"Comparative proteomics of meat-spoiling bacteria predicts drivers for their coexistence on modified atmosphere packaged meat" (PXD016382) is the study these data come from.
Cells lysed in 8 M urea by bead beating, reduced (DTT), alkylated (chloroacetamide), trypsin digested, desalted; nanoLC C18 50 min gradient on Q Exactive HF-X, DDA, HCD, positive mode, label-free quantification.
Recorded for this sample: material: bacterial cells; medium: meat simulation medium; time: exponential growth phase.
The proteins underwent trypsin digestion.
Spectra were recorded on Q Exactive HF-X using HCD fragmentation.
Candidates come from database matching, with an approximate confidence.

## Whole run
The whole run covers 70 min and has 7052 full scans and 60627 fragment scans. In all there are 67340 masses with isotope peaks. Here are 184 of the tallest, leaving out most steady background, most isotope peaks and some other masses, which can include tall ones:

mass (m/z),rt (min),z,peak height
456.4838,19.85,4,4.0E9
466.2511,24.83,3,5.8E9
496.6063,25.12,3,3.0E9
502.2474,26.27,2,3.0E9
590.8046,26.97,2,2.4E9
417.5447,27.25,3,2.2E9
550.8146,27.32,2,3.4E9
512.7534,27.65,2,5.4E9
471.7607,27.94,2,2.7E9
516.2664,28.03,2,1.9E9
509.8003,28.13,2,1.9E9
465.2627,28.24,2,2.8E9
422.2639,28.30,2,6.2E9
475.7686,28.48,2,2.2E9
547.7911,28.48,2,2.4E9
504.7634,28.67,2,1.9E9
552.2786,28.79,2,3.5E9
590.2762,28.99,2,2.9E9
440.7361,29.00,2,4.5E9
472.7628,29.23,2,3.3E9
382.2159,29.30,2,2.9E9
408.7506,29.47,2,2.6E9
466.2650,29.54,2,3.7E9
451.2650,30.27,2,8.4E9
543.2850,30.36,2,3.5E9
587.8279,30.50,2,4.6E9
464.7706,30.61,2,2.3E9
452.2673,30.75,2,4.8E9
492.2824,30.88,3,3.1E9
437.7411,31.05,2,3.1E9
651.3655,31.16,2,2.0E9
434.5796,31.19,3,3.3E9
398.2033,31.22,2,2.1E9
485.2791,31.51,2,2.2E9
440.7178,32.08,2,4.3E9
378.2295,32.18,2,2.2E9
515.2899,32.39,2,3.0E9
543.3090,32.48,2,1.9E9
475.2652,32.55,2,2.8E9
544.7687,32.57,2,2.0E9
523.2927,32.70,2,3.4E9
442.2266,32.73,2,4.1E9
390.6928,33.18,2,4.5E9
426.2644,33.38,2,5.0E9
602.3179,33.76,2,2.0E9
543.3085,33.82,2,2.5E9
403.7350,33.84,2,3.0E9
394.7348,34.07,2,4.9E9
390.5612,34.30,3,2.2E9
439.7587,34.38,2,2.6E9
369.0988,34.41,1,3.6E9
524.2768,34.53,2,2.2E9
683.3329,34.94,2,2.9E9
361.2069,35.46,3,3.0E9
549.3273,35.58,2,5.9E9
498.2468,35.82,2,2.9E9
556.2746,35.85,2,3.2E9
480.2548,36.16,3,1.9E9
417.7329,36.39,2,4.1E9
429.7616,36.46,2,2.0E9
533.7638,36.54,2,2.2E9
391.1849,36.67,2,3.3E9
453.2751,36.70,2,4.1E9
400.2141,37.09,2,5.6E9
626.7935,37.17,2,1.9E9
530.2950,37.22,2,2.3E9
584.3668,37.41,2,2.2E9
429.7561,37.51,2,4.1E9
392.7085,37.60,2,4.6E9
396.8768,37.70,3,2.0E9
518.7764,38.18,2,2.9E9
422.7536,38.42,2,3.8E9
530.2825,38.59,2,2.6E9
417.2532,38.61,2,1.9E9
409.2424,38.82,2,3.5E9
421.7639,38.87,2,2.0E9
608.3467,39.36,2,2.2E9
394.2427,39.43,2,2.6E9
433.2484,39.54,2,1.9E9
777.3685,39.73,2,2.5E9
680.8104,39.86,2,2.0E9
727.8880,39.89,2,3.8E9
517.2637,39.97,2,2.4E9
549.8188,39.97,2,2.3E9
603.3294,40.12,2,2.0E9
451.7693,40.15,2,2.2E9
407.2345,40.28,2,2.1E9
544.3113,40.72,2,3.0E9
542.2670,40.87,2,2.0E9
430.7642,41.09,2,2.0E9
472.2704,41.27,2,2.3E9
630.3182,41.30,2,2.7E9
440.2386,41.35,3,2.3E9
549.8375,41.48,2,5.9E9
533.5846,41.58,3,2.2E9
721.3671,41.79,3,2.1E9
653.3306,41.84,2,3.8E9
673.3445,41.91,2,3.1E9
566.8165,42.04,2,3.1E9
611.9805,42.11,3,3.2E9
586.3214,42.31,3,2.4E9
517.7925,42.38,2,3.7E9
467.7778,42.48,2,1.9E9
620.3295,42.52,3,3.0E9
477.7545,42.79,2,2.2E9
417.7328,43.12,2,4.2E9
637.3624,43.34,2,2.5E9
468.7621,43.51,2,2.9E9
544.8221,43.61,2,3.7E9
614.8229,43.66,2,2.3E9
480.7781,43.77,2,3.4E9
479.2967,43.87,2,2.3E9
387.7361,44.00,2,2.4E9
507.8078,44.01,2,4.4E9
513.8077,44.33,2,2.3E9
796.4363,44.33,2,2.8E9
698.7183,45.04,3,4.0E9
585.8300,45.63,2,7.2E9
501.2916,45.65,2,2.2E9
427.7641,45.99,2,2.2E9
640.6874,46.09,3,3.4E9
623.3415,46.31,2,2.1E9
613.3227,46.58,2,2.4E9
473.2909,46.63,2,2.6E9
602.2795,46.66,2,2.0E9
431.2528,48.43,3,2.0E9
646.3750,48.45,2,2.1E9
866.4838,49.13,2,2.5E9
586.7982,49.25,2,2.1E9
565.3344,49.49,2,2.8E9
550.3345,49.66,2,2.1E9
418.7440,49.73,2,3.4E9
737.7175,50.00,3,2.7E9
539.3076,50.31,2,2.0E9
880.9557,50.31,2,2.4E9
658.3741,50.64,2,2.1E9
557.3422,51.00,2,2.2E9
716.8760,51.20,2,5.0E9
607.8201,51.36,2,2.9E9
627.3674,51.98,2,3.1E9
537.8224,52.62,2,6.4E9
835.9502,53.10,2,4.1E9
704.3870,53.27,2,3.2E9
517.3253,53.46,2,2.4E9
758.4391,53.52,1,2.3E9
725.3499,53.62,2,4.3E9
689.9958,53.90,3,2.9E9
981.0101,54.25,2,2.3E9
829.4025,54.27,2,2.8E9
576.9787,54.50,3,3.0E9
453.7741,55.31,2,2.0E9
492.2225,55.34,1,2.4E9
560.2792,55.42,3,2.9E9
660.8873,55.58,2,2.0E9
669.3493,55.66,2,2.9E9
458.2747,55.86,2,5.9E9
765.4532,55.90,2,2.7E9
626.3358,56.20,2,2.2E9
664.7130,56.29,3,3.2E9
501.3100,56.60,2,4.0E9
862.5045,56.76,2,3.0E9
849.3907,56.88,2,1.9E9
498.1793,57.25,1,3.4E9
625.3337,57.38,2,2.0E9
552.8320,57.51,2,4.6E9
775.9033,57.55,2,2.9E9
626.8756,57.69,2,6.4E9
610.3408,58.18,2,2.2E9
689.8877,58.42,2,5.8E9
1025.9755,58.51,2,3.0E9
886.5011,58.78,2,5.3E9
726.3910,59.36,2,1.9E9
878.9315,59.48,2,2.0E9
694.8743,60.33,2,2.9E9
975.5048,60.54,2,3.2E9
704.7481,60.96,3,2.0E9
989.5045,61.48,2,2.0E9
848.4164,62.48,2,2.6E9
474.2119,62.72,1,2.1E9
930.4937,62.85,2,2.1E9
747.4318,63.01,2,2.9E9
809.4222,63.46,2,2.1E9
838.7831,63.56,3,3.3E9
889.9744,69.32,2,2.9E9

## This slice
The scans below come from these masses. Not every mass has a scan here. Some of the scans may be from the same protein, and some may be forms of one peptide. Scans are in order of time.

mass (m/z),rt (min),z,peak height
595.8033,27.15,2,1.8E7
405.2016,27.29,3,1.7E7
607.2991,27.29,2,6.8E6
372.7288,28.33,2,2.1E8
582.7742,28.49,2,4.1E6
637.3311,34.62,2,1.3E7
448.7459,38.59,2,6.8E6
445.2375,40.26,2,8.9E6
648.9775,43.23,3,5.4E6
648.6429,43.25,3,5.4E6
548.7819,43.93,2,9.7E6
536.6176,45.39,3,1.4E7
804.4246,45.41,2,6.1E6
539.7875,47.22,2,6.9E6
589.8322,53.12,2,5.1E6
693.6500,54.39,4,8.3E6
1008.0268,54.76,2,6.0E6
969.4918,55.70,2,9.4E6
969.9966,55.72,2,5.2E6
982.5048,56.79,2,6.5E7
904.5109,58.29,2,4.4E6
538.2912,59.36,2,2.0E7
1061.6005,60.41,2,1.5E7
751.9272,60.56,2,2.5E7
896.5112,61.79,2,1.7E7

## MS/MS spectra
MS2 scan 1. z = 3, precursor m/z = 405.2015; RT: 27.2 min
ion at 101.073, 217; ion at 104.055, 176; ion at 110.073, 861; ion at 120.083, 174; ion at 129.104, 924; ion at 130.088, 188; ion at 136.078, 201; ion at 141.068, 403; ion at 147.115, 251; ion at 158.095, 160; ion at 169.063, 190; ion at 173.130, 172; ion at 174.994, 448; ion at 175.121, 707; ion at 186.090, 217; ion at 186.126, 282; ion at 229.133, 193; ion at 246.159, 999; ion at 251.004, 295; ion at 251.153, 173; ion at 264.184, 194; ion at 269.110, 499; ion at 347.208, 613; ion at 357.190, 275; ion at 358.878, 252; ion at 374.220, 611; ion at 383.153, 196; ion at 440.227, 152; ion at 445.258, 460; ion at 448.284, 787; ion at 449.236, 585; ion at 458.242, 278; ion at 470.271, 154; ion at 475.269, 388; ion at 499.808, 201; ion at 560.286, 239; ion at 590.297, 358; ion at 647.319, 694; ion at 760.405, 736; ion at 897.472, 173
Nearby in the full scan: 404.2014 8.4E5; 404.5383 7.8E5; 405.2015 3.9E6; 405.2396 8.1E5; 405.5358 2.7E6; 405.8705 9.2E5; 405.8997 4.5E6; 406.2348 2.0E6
Identified fragments: 175.12 is y(1) +R | 246.16 is y(2) +A | 374.22 is y(3) +Q | 445.26 is y(4) +A | 560.29 is y(5) +D | 647.32 is y(6) +S | 760.41 is y(7) +L | 897.47 is y(8) +H | 449.24 is y(8)(2+) | 186.09 is b(2) +AN | 229.13 is y(2)-17 | 357.19 is y(3)-17 | 440.23 is y(8)-18(2+) | 169.06 is b(2)-17 | 158.10 is a(2) | 251.15 is internal HL | 269.11 is internal MH | 383.15 is internal NMH | 101.07 is imm(Q) | 104.06 is imm(M) | 110.07 is imm(H)
Match: ANMHLSDAQAR - 99%

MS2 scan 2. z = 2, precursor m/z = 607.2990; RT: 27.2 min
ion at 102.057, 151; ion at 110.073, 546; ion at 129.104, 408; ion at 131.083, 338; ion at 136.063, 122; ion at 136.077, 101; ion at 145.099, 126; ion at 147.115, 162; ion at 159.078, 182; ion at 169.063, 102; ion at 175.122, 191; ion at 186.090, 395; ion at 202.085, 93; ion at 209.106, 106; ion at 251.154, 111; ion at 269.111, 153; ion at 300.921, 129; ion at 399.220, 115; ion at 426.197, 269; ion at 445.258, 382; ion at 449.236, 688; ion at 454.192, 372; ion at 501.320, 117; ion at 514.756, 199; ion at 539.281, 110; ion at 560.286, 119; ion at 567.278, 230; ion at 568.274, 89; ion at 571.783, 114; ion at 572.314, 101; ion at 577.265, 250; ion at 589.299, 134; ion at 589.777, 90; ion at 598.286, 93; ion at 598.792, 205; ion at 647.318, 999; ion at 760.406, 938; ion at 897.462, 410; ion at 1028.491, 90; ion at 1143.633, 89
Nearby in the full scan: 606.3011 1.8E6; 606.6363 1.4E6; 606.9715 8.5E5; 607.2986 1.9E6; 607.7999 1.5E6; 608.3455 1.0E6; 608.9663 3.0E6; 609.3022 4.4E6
The same neutral mass as scan 1, at another charge and at about the same time. Shared peaks include that scan's b(2), y(1), y(4), y(5), y(6), y(7), y(8) and y(8)(2+).
Identified fragments: 175.12 is y(1) +R | 445.26 is y(4) +AQA | 560.29 is y(5) +D | 647.32 is y(6) +S | 760.41 is y(7) +L | 897.46 is y(8) +H | 449.24 is y(8)(2+) | 514.76 is y(9)(2+) +M | 571.78 is y(10)(2+) +N | 186.09 is b(2) +AN | 454.19 is b(4) +MH | 567.28 is b(5) +L | 169.06 is b(2)-17 | 426.20 is a(4) | 539.28 is a(5) | 251.15 is internal HL | 269.11 is internal MH | 110.07 is imm(H)
Match: ANMHLSDAQAR - 99%

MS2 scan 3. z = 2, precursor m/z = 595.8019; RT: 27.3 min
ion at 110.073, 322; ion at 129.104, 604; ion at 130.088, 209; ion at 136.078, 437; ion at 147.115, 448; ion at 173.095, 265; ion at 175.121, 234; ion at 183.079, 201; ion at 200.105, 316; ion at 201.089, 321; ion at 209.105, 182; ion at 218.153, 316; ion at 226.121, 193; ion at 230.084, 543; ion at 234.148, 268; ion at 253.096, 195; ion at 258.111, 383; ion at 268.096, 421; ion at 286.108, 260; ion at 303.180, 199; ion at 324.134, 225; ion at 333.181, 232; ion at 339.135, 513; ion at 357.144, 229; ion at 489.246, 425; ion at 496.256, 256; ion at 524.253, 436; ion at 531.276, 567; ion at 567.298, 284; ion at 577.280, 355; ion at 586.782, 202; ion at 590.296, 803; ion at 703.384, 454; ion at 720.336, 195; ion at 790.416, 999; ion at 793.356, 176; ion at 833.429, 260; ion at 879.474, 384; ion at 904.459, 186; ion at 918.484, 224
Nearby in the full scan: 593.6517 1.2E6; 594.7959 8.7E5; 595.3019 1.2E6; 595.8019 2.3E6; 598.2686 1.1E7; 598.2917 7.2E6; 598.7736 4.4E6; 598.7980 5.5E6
Identified fragments: -
Match: no confident match

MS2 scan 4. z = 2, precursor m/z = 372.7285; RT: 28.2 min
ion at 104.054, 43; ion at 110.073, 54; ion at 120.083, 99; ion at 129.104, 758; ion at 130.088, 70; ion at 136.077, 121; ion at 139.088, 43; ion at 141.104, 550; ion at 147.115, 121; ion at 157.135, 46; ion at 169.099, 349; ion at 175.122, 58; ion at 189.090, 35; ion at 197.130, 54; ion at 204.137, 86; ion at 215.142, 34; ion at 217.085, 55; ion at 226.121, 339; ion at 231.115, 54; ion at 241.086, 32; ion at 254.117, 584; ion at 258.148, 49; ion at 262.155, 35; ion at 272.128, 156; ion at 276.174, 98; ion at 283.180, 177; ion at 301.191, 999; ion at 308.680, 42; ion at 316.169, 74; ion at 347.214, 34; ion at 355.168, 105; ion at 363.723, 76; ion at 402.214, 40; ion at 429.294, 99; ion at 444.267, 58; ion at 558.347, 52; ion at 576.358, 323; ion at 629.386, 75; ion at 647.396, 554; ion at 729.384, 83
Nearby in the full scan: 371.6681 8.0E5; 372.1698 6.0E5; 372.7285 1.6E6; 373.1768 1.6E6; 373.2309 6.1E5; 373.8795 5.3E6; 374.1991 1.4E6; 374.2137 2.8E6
Identified fragments: -
Match: unassigned

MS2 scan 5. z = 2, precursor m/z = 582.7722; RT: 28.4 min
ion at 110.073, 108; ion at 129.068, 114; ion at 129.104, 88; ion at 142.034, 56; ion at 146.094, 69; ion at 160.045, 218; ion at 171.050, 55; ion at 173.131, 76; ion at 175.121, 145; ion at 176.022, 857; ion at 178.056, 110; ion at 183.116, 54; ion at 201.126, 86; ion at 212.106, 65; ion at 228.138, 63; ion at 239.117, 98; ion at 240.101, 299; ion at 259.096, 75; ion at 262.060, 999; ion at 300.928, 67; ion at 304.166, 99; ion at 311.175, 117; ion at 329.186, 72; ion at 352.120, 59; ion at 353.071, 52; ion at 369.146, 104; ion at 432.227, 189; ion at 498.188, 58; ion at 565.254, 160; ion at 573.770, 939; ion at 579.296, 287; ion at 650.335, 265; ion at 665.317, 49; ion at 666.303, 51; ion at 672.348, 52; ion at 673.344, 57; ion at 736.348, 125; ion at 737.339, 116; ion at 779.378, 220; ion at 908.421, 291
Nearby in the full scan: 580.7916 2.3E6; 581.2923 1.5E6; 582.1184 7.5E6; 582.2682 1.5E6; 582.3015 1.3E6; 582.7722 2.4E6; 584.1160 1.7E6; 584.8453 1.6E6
Identified fragments: 175.12 is y(1) +R | 304.17 is y(2) +E | 432.23 is y(3) +Q | 579.30 is y(4) +F | 650.34 is y(5) +A | 779.38 is y(6) +E | 908.42 is y(7) +E | 239.12 is b(2)-18 | 240.10 is b(2)-17 | 369.15 is b(3)-17 | 498.19 is b(4)-17 | 573.77 is parent-18(2+) | 259.10 is internal EE
Match: QQEEAFQER - 90%
Looks chimeric with: GAVTVATNM[Oxidation]AGR, charge 2, m/z 582.30; its peaks: 129.07 is b(2) | 228.14 is b(3) | 329.19 is b(4) | 665.32 is y(6) | 736.35 is y(7)

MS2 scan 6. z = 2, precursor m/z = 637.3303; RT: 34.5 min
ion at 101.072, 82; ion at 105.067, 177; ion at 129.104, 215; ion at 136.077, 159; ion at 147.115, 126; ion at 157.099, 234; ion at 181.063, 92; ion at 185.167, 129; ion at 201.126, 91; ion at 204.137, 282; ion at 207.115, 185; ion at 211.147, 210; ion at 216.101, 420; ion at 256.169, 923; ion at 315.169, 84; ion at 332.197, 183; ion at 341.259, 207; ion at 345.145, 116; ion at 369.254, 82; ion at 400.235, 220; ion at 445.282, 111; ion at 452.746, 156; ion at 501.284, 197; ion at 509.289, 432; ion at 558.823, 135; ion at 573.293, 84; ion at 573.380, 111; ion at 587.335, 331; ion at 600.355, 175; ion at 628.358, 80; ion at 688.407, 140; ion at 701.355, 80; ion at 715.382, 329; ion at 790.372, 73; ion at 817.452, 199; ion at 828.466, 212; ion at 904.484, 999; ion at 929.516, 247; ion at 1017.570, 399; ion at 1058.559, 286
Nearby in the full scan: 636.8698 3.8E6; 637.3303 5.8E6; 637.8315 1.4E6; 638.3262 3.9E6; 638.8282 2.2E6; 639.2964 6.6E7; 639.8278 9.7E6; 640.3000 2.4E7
Identified fragments: 400.24 is y(3) +PQR | 501.28 is y(4) +T | 600.36 is y(5) +V | 715.38 is y(6) +D | 828.47 is y(7) +L | 929.52 is y(8) +T | 1058.56 is y(9) +E | 216.10 is b(2) +SQ | 345.15 is b(3) +E | 101.07 is imm(Q)
Match: SQETLDVTPQR - 99%

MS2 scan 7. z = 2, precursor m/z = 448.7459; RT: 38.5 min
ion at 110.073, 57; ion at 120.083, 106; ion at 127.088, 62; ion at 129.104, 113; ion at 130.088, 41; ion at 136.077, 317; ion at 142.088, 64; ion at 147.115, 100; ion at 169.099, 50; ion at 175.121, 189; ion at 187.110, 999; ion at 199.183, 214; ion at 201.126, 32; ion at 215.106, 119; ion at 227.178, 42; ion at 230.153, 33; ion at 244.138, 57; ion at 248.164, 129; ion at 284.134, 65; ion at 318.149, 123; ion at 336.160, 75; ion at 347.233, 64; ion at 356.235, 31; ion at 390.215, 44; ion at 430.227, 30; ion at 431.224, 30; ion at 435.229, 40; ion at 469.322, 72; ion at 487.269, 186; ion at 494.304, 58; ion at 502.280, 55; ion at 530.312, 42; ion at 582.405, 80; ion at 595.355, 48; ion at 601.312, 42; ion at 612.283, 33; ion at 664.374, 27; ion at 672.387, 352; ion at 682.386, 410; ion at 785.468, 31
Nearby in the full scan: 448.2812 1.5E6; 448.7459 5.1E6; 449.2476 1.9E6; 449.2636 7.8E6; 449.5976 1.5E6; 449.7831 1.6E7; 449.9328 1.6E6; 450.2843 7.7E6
Identified fragments: 147.12 is y(1) +K | 248.16 is y(2) +T | 347.23 is y(3) +V | 494.30 is y(4) +F | 595.36 is y(5) +T | 682.39 is y(6) +S | 215.11 is b(2) +DV | 129.10 is y(1)-18 | 130.09 is y(1)-17 | 230.15 is y(2)-18 | 664.37 is y(6)-18 | 187.11 is a(2) | 201.13 is internal VT | 318.15 is internal STF-18 | 336.16 is internal STF | 435.23 is internal VSTF | 120.08 is imm(F)
Match: DVSTFVTK - 99%
Looks chimeric with: KNIIIYNPTNR, charge 3, m/z 449.26; its peaks: 175.12 is y(1) | 356.24 is b(3) | 390.22 is y(3) | 469.32 is b(4) | 487.27 is y(4) | 582.41 is b(5) | 601.31 is y(5)

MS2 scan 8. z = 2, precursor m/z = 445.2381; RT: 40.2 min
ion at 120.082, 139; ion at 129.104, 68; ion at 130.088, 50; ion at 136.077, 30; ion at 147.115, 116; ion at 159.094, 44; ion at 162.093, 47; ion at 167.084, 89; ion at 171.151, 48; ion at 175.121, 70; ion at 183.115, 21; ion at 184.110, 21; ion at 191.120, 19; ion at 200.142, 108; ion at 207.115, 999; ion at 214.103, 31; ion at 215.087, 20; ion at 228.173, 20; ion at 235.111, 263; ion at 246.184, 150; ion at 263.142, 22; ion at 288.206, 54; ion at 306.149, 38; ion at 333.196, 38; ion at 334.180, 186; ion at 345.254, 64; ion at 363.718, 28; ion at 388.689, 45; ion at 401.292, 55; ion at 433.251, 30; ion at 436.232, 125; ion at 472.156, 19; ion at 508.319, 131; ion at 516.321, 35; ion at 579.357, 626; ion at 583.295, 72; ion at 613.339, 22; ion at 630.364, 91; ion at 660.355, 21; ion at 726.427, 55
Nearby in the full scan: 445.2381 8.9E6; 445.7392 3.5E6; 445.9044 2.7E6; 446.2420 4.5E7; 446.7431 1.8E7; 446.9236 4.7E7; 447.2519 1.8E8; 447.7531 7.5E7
Identified fragments: 175.12 is y(1) +R | 288.21 is y(2) +L | 401.29 is y(3) +L | 516.32 is y(4) +D | 630.36 is y(5) +N | 613.34 is y(5)-17 | 472.16 is b(4)-17 | 436.23 is parent-18(2+)
Match: QMNDLLR - 90%

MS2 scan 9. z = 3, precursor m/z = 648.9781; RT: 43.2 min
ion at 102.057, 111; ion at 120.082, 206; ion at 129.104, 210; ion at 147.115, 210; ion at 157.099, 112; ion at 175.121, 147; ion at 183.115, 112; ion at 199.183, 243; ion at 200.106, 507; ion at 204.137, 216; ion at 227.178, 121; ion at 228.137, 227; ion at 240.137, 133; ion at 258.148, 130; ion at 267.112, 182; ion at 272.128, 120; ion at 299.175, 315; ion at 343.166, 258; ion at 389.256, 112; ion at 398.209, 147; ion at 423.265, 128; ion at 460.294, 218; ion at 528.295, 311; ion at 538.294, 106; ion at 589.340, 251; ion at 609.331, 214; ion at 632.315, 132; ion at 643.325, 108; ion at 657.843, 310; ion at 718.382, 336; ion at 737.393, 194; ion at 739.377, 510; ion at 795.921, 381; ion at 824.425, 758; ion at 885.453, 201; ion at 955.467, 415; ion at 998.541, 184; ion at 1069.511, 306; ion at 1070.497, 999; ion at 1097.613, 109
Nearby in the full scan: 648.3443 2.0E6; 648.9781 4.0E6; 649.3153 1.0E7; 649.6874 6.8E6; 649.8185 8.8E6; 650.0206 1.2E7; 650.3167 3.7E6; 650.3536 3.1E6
Identified fragments: 175.12 is y(1) +R | 389.26 is y(3) +TI | 460.29 is y(4) +A | 589.34 is y(5) +E | 718.38 is y(6) +E | 267.11 is b(2) +EH | 885.45 is y(8)-18 | 102.06 is a(1) | 120.08 is imm(F)
Match: EHPTWFENGQEEATIR as its M+1 isotope - 85%

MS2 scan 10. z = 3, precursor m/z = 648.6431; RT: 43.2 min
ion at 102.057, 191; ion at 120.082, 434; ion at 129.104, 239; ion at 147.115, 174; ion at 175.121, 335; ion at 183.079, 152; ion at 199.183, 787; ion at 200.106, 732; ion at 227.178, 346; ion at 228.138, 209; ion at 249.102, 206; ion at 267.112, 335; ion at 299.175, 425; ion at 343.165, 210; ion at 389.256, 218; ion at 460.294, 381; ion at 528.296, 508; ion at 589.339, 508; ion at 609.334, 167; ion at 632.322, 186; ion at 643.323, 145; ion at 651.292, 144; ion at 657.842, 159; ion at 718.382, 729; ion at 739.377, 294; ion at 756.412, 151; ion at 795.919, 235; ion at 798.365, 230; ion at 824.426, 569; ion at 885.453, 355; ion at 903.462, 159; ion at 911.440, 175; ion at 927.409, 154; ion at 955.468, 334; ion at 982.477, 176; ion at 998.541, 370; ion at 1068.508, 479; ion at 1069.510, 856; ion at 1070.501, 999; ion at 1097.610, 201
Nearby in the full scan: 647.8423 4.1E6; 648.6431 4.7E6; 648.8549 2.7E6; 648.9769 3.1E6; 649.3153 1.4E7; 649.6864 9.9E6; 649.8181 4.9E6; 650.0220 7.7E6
Identified fragments: 175.12 is y(1) +R | 389.26 is y(3) +TI | 460.29 is y(4) +A | 589.34 is y(5) +E | 718.38 is y(6) +E | 903.46 is y(8) +GQ | 267.11 is b(2) +EH | 651.29 is b(5) +PTW | 798.37 is b(6) +F | 927.41 is b(7) +E | 885.45 is y(8)-18 | 249.10 is b(2)-18 | 102.06 is a(1) | 120.08 is imm(F)
Match: EHPTWFENGQEEATIR - 99%
Looks chimeric with: AQVIEIDPANAR, charge 2, m/z 648.86; its peaks: 200.11 is b(2) | 299.18 is b(3) | 528.30 is y(5) | 643.32 is y(6) | 756.41 is y(7) | 998.54 is y(9) | 1097.61 is y(10)

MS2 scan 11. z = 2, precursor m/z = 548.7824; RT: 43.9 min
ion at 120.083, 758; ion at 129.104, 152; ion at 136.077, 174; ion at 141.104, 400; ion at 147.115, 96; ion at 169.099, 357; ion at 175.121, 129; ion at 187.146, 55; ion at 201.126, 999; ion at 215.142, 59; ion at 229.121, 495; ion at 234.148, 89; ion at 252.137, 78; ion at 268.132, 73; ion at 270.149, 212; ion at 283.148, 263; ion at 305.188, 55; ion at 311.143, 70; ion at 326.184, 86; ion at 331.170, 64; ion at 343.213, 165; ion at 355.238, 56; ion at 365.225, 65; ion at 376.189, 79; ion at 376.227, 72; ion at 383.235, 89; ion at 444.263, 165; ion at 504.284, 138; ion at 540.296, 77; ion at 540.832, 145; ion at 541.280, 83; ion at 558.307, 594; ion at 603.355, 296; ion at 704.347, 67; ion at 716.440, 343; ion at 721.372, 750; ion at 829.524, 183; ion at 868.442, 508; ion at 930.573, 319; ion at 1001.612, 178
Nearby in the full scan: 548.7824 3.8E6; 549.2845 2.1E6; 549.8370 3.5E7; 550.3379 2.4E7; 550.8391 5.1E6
Identified fragments: 175.12 is y(1) +R | 343.21 is y(3) +PA | 444.26 is y(4) +T | 558.31 is y(5) +N | 721.37 is y(6) +Y | 868.44 is y(7) +F | 229.12 is b(2) +DL | 376.19 is b(3) +F | 326.18 is y(3)-17 | 540.30 is y(5)-18 | 541.28 is y(5)-17 | 704.35 is y(6)-17 | 201.13 is a(2) | 141.10 is internal PA-28 | 169.10 is internal PA | 252.14 is internal TPA-18 | 270.15 is internal TPA | 283.15 is internal FY-28 | 311.14 is internal FY | 120.08 is imm(F) | 136.08 is imm(Y)
Match: DLFYNTPAR - 98%

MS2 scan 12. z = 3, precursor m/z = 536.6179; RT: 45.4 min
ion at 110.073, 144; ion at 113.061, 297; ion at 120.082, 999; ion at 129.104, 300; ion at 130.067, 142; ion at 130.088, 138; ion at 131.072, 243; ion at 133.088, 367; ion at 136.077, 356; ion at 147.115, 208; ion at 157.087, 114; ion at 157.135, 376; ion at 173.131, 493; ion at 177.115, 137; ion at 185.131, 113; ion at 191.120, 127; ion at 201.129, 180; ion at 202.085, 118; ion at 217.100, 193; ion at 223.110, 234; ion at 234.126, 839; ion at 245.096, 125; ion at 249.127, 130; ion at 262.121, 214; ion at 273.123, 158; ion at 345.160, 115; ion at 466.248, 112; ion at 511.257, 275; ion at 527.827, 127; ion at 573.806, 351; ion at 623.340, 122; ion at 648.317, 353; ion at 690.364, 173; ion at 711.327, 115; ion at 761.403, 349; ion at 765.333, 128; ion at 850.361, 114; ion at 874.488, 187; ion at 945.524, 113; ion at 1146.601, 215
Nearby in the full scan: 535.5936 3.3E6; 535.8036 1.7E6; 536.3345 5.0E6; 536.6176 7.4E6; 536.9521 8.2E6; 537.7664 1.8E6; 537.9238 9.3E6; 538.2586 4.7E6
Identified fragments: 147.12 is y(1) +K | 511.26 is y(5) | 648.32 is y(6) +H | 761.40 is y(7) +I | 874.49 is y(8) +I | 945.52 is y(9) +A | 1146.60 is y(11) +SN | 573.81 is y(11)(2+) | 623.34 is y(12)(2+) +V | 262.12 is b(2) +NF | 129.10 is y(1)-18 | 130.09 is y(1)-17 | 245.10 is b(2)-17 | 345.16 is b(3)-18 | 234.13 is a(2) | 157.14 is internal AI-28 | 185.13 is internal AI | 202.09 is internal SN | 249.13 is internal FT | 273.12 is internal SNA | 110.07 is imm(H) | 120.08 is imm(F) | 136.08 is imm(Y)
Match: NFTVSNAIIHGYGSK - 99%

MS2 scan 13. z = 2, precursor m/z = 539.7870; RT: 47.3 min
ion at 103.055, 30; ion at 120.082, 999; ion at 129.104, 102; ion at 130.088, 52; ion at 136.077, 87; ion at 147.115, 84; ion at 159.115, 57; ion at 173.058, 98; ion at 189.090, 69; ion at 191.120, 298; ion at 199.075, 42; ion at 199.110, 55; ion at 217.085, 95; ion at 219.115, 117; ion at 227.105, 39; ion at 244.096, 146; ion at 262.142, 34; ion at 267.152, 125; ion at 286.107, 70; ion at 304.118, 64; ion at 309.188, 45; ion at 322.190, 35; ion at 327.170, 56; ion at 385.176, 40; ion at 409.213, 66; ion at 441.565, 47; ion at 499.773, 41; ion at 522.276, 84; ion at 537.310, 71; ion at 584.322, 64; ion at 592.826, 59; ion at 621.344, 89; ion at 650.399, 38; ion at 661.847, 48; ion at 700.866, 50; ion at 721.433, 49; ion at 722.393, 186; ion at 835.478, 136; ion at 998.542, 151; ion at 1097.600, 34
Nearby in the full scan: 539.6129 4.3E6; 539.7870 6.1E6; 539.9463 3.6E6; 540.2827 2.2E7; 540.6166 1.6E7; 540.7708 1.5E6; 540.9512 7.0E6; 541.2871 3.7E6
Identified fragments: 322.19 is y(2) +FR | 522.28 is y(4) +AE | 621.34 is y(5) +V | 722.39 is y(6) +T | 835.48 is y(7) +L | 173.06 is b(2) +DG | 244.10 is b(3) +A | 120.08 is imm(F)
Match: DGALTVAEFR - 99%
Looks chimeric with: FASESVYNAIKFDK, charge 3, m/z 540.28; its peaks: 147.12 is y(1) | 219.12 is b(2) | 262.14 is y(2) | 409.21 is y(3) | 537.31 is y(4) | 650.40 is y(5) | 721.43 is y(6) | 998.54 is y(8)

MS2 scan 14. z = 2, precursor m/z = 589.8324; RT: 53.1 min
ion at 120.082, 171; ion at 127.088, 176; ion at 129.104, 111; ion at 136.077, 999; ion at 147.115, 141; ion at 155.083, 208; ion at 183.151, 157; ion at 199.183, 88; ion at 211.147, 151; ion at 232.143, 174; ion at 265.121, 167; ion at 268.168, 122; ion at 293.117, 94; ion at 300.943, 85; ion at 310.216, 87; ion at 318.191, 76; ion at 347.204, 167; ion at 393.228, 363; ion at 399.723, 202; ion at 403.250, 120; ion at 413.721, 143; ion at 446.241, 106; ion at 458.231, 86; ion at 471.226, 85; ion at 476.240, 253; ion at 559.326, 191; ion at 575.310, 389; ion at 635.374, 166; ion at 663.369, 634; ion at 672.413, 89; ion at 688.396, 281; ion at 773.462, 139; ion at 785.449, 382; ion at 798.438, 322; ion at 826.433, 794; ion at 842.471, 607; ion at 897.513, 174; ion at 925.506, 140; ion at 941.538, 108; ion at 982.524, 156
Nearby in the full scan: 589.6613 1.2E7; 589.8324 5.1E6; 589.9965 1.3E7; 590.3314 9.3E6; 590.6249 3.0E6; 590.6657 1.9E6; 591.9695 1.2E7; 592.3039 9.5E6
Identified fragments: 232.14 is y(2) +GR | 446.24 is y(4) +VN[Deamidated] | 559.33 is y(5) +L | 672.41 is y(6) +I | 773.46 is y(7) +T | 293.12 is b(2) +EY | 265.12 is a(2) | 136.08 is imm(Y)
Match: EYLTILVN[Deamidated]GR - 90%

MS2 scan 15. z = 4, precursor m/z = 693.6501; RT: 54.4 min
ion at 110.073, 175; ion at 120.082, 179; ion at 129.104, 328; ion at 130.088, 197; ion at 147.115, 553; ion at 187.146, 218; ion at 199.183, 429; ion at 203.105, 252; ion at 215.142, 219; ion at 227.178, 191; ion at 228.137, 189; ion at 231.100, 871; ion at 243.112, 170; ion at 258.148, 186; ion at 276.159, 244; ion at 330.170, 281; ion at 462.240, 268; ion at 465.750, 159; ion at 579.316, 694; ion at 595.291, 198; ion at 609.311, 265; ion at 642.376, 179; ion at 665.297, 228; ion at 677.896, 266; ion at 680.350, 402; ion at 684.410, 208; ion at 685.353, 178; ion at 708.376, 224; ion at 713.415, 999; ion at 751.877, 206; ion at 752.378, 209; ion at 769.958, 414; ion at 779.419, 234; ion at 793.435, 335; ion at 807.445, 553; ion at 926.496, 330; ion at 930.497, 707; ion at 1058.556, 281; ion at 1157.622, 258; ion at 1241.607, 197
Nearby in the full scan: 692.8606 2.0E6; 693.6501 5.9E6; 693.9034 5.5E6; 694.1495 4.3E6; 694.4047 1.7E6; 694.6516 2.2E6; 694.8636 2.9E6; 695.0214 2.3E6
Identified fragments: 147.12 is y(1) +K | 642.38 is y(12)(2+) | 677.90 is y(13)(2+) +A | 713.42 is y(14)(2+) +A | 769.96 is y(15)(2+) +I | 807.45 is b(7) | 129.10 is y(1)-18 | 130.09 is y(1)-17 | 258.15 is internal ASV | 330.17 is internal ELS | 110.07 is imm(H)
Match: IHELSNLLANQIAAGEVIERPASVVK - 60%

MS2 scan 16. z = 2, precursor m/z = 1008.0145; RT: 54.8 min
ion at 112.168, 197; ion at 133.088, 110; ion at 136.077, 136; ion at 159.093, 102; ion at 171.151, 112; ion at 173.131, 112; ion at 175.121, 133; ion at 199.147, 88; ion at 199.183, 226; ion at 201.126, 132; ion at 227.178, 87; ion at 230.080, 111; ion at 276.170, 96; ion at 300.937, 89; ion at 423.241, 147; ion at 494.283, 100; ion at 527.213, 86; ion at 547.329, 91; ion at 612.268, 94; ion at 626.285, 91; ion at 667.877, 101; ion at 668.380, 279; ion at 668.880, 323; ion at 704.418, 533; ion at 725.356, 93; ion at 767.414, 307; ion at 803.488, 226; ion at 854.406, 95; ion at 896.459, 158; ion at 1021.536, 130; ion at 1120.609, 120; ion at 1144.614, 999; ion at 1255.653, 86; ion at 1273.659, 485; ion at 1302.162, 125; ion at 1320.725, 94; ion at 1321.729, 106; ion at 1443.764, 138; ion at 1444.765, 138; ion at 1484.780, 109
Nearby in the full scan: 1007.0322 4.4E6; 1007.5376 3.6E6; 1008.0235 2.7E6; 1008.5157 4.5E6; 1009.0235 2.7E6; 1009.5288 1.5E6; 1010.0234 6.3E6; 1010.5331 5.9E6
Identified fragments: 175.12 is y(1) +R | 276.17 is y(2) +T | 423.24 is y(3) +F | 494.28 is y(4) +A | 704.42 is y(6) +PL | 803.49 is y(7) +V | 1144.61 is y(10) +PED | 1273.66 is y(11) +E | 1443.76 is y(13) +GI | 199.15 is b(2) +VV | 1255.65 is y(11)-18 | 612.27 is b(7)-17 | 725.36 is b(8)-17 | 854.41 is b(9)-17 | 171.15 is a(2) | 230.08 is internal DN | 1444.77 is y(13) iso1
Match: VVDNGSGIEPEDVPLAFTR - 90%

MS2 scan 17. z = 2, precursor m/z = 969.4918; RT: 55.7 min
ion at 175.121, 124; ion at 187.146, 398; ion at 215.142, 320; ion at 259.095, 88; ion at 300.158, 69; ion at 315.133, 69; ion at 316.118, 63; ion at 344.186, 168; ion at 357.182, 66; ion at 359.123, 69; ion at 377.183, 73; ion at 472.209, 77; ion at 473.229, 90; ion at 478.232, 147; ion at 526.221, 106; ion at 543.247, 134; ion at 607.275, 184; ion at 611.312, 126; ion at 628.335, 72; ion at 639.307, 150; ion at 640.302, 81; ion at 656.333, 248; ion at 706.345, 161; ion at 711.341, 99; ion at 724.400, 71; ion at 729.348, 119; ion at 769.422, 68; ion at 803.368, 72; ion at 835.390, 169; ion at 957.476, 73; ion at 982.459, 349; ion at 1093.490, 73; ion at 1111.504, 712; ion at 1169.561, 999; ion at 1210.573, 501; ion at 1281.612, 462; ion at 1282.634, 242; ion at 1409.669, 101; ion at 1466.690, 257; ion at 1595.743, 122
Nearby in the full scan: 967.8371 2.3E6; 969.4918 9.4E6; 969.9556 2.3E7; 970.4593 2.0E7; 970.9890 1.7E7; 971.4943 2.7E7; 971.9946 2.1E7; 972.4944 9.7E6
Identified fragments: 957.48 is y(8) | 1169.56 is y(10) +PD | 1282.63 is y(11) +I | 300.16 is b(3) +LAD | 543.25 is b(5) +EN | 656.33 is b(6) +L | 769.42 is b(7) +I | 706.35 is y(6)-17 | 526.22 is b(5)-17 | 639.31 is b(6)-17 | 628.34 is a(6) | 316.12 is internal ADE | 357.18 is internal ENL | 359.12 is internal DEN | 472.21 is internal DENL
Match: LADENLIPDAYENLYGK - 90%
Looks chimeric with: TLEEGQAVEFEVETSDR, charge 2, m/z 969.96; its peaks: 175.12 is y(1) | 215.14 is b(2) | 344.19 is b(3) | 377.18 is y(3) | 473.23 is b(4) | 478.23 is y(4) | 607.28 is y(5) | 729.35 is b(7) | 835.39 is y(7) | 982.46 is y(8) | 1111.50 is y(9) | 1210.57 is y(10) | 1281.61 is y(11) | 1409.67 is y(12) | 1466.69 is y(13) | 1595.74 is y(14)

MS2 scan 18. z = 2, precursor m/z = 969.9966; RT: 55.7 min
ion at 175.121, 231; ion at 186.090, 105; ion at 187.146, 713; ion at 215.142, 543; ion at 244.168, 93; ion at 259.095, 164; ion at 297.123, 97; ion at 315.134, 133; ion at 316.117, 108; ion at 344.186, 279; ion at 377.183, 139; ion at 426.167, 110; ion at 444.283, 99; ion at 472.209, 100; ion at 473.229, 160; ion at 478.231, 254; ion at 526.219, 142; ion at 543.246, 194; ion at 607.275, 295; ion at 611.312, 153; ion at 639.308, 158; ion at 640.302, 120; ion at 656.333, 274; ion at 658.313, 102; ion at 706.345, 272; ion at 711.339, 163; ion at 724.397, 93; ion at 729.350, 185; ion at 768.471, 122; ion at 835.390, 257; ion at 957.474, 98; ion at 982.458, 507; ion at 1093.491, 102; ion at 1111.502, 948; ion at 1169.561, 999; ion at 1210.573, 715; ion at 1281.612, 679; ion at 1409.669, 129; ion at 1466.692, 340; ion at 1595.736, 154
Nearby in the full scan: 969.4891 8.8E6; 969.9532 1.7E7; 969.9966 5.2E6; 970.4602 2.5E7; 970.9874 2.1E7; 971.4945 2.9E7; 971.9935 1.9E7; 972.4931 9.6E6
Identified fragments: 957.47 is y(8) | 1169.56 is y(10) +PD | 543.25 is b(5) | 656.33 is b(6) +L | 706.35 is y(6)-17 | 526.22 is b(5)-17 | 639.31 is b(6)-17
Match: LADENLIPDAYENLYGK as its M+1 isotope - 65%

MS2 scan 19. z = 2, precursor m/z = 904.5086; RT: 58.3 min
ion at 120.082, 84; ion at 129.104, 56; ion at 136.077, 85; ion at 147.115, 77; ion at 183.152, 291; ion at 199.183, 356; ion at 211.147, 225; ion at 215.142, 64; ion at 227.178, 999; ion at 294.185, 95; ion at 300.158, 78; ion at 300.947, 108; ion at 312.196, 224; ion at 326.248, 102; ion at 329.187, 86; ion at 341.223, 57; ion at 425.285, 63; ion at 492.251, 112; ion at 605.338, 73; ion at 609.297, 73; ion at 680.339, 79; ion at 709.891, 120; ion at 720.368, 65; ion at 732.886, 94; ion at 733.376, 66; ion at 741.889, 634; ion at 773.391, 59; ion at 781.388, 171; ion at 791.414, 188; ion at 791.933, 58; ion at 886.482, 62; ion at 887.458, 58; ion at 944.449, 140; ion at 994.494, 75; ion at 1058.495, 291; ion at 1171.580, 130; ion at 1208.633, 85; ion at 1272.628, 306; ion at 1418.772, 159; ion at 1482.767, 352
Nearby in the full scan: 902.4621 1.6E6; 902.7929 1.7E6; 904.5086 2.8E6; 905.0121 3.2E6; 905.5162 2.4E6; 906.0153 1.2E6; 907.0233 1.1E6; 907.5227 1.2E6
Identified fragments: 147.12 is y(1) +K | 609.30 is y(5) | 680.34 is y(6) +A | 781.39 is y(7) +T | 944.45 is y(8) +Y | 1058.50 is y(9) +N | 1171.58 is y(10) +I | 1272.63 is y(11) +T | 1482.77 is y(13) +PI | 741.89 is y(13)(2+) | 227.18 is b(2) +LL | 326.25 is b(3) +V | 129.10 is y(1)-18 | 994.49 is y(9)-64 | 1208.63 is y(11)-64 | 1418.77 is y(13)-64 | 709.89 is y(13)-64(2+) | 732.89 is y(13)-18(2+) | 733.38 is y(13)-17(2+) | 199.18 is a(2) | 183.15 is internal PI-28 | 211.15 is internal PI | 215.14 is internal IT | 294.19 is internal PIT-18 | 312.20 is internal PIT | 329.19 is internal TIN | 492.25 is internal TINY | 136.08 is imm(Y)
Match: LLVPITINYTASDM[Oxidation]LK - 99%

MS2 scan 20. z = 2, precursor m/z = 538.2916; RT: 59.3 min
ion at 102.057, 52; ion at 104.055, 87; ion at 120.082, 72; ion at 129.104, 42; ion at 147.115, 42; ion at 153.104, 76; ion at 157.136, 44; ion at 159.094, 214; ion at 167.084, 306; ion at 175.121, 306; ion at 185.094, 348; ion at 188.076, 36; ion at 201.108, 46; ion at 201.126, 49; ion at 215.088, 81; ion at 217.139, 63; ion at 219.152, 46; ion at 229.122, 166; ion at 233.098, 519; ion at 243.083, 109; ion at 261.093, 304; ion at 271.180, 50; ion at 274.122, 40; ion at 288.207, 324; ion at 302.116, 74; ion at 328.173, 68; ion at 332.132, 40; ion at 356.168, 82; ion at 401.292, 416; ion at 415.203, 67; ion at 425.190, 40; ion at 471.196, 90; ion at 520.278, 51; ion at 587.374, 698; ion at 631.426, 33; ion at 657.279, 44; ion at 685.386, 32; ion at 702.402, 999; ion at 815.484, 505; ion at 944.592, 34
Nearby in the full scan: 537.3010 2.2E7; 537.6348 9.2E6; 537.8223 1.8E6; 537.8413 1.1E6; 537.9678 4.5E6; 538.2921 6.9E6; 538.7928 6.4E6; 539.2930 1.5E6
Identified fragments: 175.12 is y(1) +R | 288.21 is y(2) +L | 401.29 is y(3) +I | 587.37 is y(4) +W | 702.40 is y(5) +D | 815.48 is y(6) +I | 261.09 is b(2) +EM | 271.18 is y(2)-17 | 243.08 is b(2)-18 | 356.17 is b(3)-18 | 471.20 is b(4)-18 | 657.28 is b(5)-18 | 102.06 is a(1) | 233.10 is a(2) | 201.13 is internal ID-28 | 229.12 is internal ID | 274.12 is internal DW-28 | 302.12 is internal DW | 415.20 is internal IDW | 104.06 is imm(M) | 159.09 is imm(W)
Match: EMIDWILR - 99%

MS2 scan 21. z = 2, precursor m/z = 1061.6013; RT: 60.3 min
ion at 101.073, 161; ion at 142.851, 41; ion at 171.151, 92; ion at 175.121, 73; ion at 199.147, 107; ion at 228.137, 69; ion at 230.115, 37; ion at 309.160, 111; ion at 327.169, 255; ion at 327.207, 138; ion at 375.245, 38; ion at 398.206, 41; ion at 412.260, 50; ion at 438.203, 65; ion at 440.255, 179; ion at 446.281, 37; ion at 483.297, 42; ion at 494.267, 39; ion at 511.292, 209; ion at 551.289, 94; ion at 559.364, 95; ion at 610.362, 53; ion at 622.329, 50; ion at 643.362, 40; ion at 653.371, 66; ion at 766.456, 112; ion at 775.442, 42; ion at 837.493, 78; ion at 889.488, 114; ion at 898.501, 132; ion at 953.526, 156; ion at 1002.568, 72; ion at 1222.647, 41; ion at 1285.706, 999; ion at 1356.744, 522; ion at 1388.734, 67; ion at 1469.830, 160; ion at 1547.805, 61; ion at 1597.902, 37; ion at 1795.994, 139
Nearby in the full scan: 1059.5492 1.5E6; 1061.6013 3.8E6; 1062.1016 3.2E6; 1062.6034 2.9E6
Identified fragments: 175.12 is y(1) +R | 446.28 is y(4) +ATV | 559.36 is y(5) +L | 775.44 is y(7) +TD | 889.49 is y(8) +N | 1002.57 is y(9) +L | 1285.71 is y(11) +PW | 643.36 is y(11)(2+) | 1356.74 is y(12) +A | 1469.83 is y(13) +I | 1597.90 is y(14) +Q | 1795.99 is y(16) +PT | 898.50 is y(16)(2+) | 199.15 is b(2) +VV | 327.21 is b(3) +Q | 653.37 is b(6) +PTQ | 766.46 is b(7) +I | 837.49 is b(8) +A | 953.53 is y(17)-18(2+) | 171.15 is a(2) | 228.14 is internal VQ | 230.12 is internal TQ | 309.16 is internal QPT-18 | 327.17 is internal QPT | 440.26 is internal PTQI | 511.29 is internal PTQIA | 101.07 is imm(Q)
Match: VVQPTQIAPWLNTDLATVR - 99%

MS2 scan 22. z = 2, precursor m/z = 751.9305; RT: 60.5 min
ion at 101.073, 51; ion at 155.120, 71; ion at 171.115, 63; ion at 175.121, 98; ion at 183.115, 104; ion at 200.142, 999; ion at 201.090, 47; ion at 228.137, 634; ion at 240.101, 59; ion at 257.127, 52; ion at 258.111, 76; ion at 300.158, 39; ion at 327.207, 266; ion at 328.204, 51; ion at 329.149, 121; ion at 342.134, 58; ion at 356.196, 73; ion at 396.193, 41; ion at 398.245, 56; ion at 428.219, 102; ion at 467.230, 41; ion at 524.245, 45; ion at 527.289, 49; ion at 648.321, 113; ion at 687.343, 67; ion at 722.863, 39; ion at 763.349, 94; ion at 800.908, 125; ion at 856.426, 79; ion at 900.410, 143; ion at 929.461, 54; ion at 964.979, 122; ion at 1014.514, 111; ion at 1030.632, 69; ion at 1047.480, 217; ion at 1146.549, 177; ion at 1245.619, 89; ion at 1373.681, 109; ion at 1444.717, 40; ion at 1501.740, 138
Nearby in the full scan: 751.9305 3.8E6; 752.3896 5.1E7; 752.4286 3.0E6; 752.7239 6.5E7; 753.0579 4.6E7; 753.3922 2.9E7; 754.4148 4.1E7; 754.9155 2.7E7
Identified fragments: 1030.63 is y(9) | 342.13 is b(3)-18
Match: ETELSELLVQTIK - 60%

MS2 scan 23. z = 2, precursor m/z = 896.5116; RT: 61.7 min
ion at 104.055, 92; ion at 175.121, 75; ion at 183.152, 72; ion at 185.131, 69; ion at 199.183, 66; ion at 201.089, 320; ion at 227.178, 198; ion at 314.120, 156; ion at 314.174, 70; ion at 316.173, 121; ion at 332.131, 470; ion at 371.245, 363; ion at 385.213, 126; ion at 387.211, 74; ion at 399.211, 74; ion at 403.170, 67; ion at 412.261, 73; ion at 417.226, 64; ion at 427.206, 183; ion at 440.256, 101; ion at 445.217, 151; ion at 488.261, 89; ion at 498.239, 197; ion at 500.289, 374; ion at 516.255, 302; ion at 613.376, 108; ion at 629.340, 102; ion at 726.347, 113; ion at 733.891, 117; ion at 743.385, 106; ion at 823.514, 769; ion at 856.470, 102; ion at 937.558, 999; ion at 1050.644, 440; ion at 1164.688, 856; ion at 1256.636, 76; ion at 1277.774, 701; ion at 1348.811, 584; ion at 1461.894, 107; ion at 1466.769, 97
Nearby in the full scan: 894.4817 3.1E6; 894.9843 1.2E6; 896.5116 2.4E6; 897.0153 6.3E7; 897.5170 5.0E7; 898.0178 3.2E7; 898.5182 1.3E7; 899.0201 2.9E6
Relative to scan 19, this peptide measures about 15.99 Da lighter. Recurring here: that scan's b(2). Shifted by that mass, divided by the ion's charge: scan 19's y(11) to 1256.64, y(13) to 1466.77, y(13)(2+) to 733.89.
Identified fragments: 1256.64 is y(11) | 1466.77 is y(13) +PI | 733.89 is y(13)(2+) | 227.18 is b(2) +LL | 488.26 is y(4)-18 | 199.18 is a(2) | 104.06 is imm(M)
Match: LLVPITINYTASDMLK - 60%

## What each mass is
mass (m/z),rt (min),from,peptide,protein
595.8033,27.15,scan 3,unlabelled,-
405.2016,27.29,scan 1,ANMHLSDAQAR,mutL
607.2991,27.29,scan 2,ANMHLSDAQAR,mutL
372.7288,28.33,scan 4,unlabelled,-
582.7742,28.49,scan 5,QQEEAFQER,rnhB
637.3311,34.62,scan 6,SQETLDVTPQR,mutL
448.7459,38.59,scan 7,DVSTFVTK,mutL
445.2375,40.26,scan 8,QMNDLLR,Magnesium transporter CorA family protein (A0AB35FYD9)
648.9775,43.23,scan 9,EHPTWFENGQEEATIR as its M+1 isotope,mutL
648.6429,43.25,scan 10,EHPTWFENGQEEATIR,mutL
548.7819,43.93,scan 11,DLFYNTPAR,mutL
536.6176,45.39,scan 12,NFTVSNAIIHGYGSK,mutL
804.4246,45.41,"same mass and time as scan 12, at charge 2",NFTVSNAIIHGYGSK,mutL
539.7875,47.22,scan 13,DGALTVAEFR,mutL
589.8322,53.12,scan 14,EYLTILVN[Deamidated]GR,mutL
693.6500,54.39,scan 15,IHELSNLLANQIAAGEVIERPASVVK (uncertain),"mutL, if the peptide is right"
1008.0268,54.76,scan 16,VVDNGSGIEPEDVPLAFTR,mutL
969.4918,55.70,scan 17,LADENLIPDAYENLYGK,mutL
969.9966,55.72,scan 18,LADENLIPDAYENLYGK as its M+1 isotope (uncertain),"mutL, if the peptide is right"
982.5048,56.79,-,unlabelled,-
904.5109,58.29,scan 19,LLVPITINYTASDM[Oxidation]LK,mutL
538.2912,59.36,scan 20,EMIDWILR,mutL
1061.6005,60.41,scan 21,VVQPTQIAPWLNTDLATVR,mutL
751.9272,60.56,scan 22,ETELSELLVQTIK (uncertain),"mutL, if the peptide is right"
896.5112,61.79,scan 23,LLVPITINYTASDMLK (uncertain),"mutL, if the peptide is right"

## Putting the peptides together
- Scans 1, 2, 6, 7, 9, 10, 11, 12, 13, 14, 16, 17, 19, 20 and 21: 13 peptides of DNA mismatch repair protein MutL (mutL, A0ABS7V2W3). These scans cover residues 57-75, 149-157, 248-257, 261-275, 326-342, 350-368, 397-404, 440-450, 507-522, 549-582 and 597-607 of its 659 residues. Scans 15, 18, 22 and 23 may belong here too.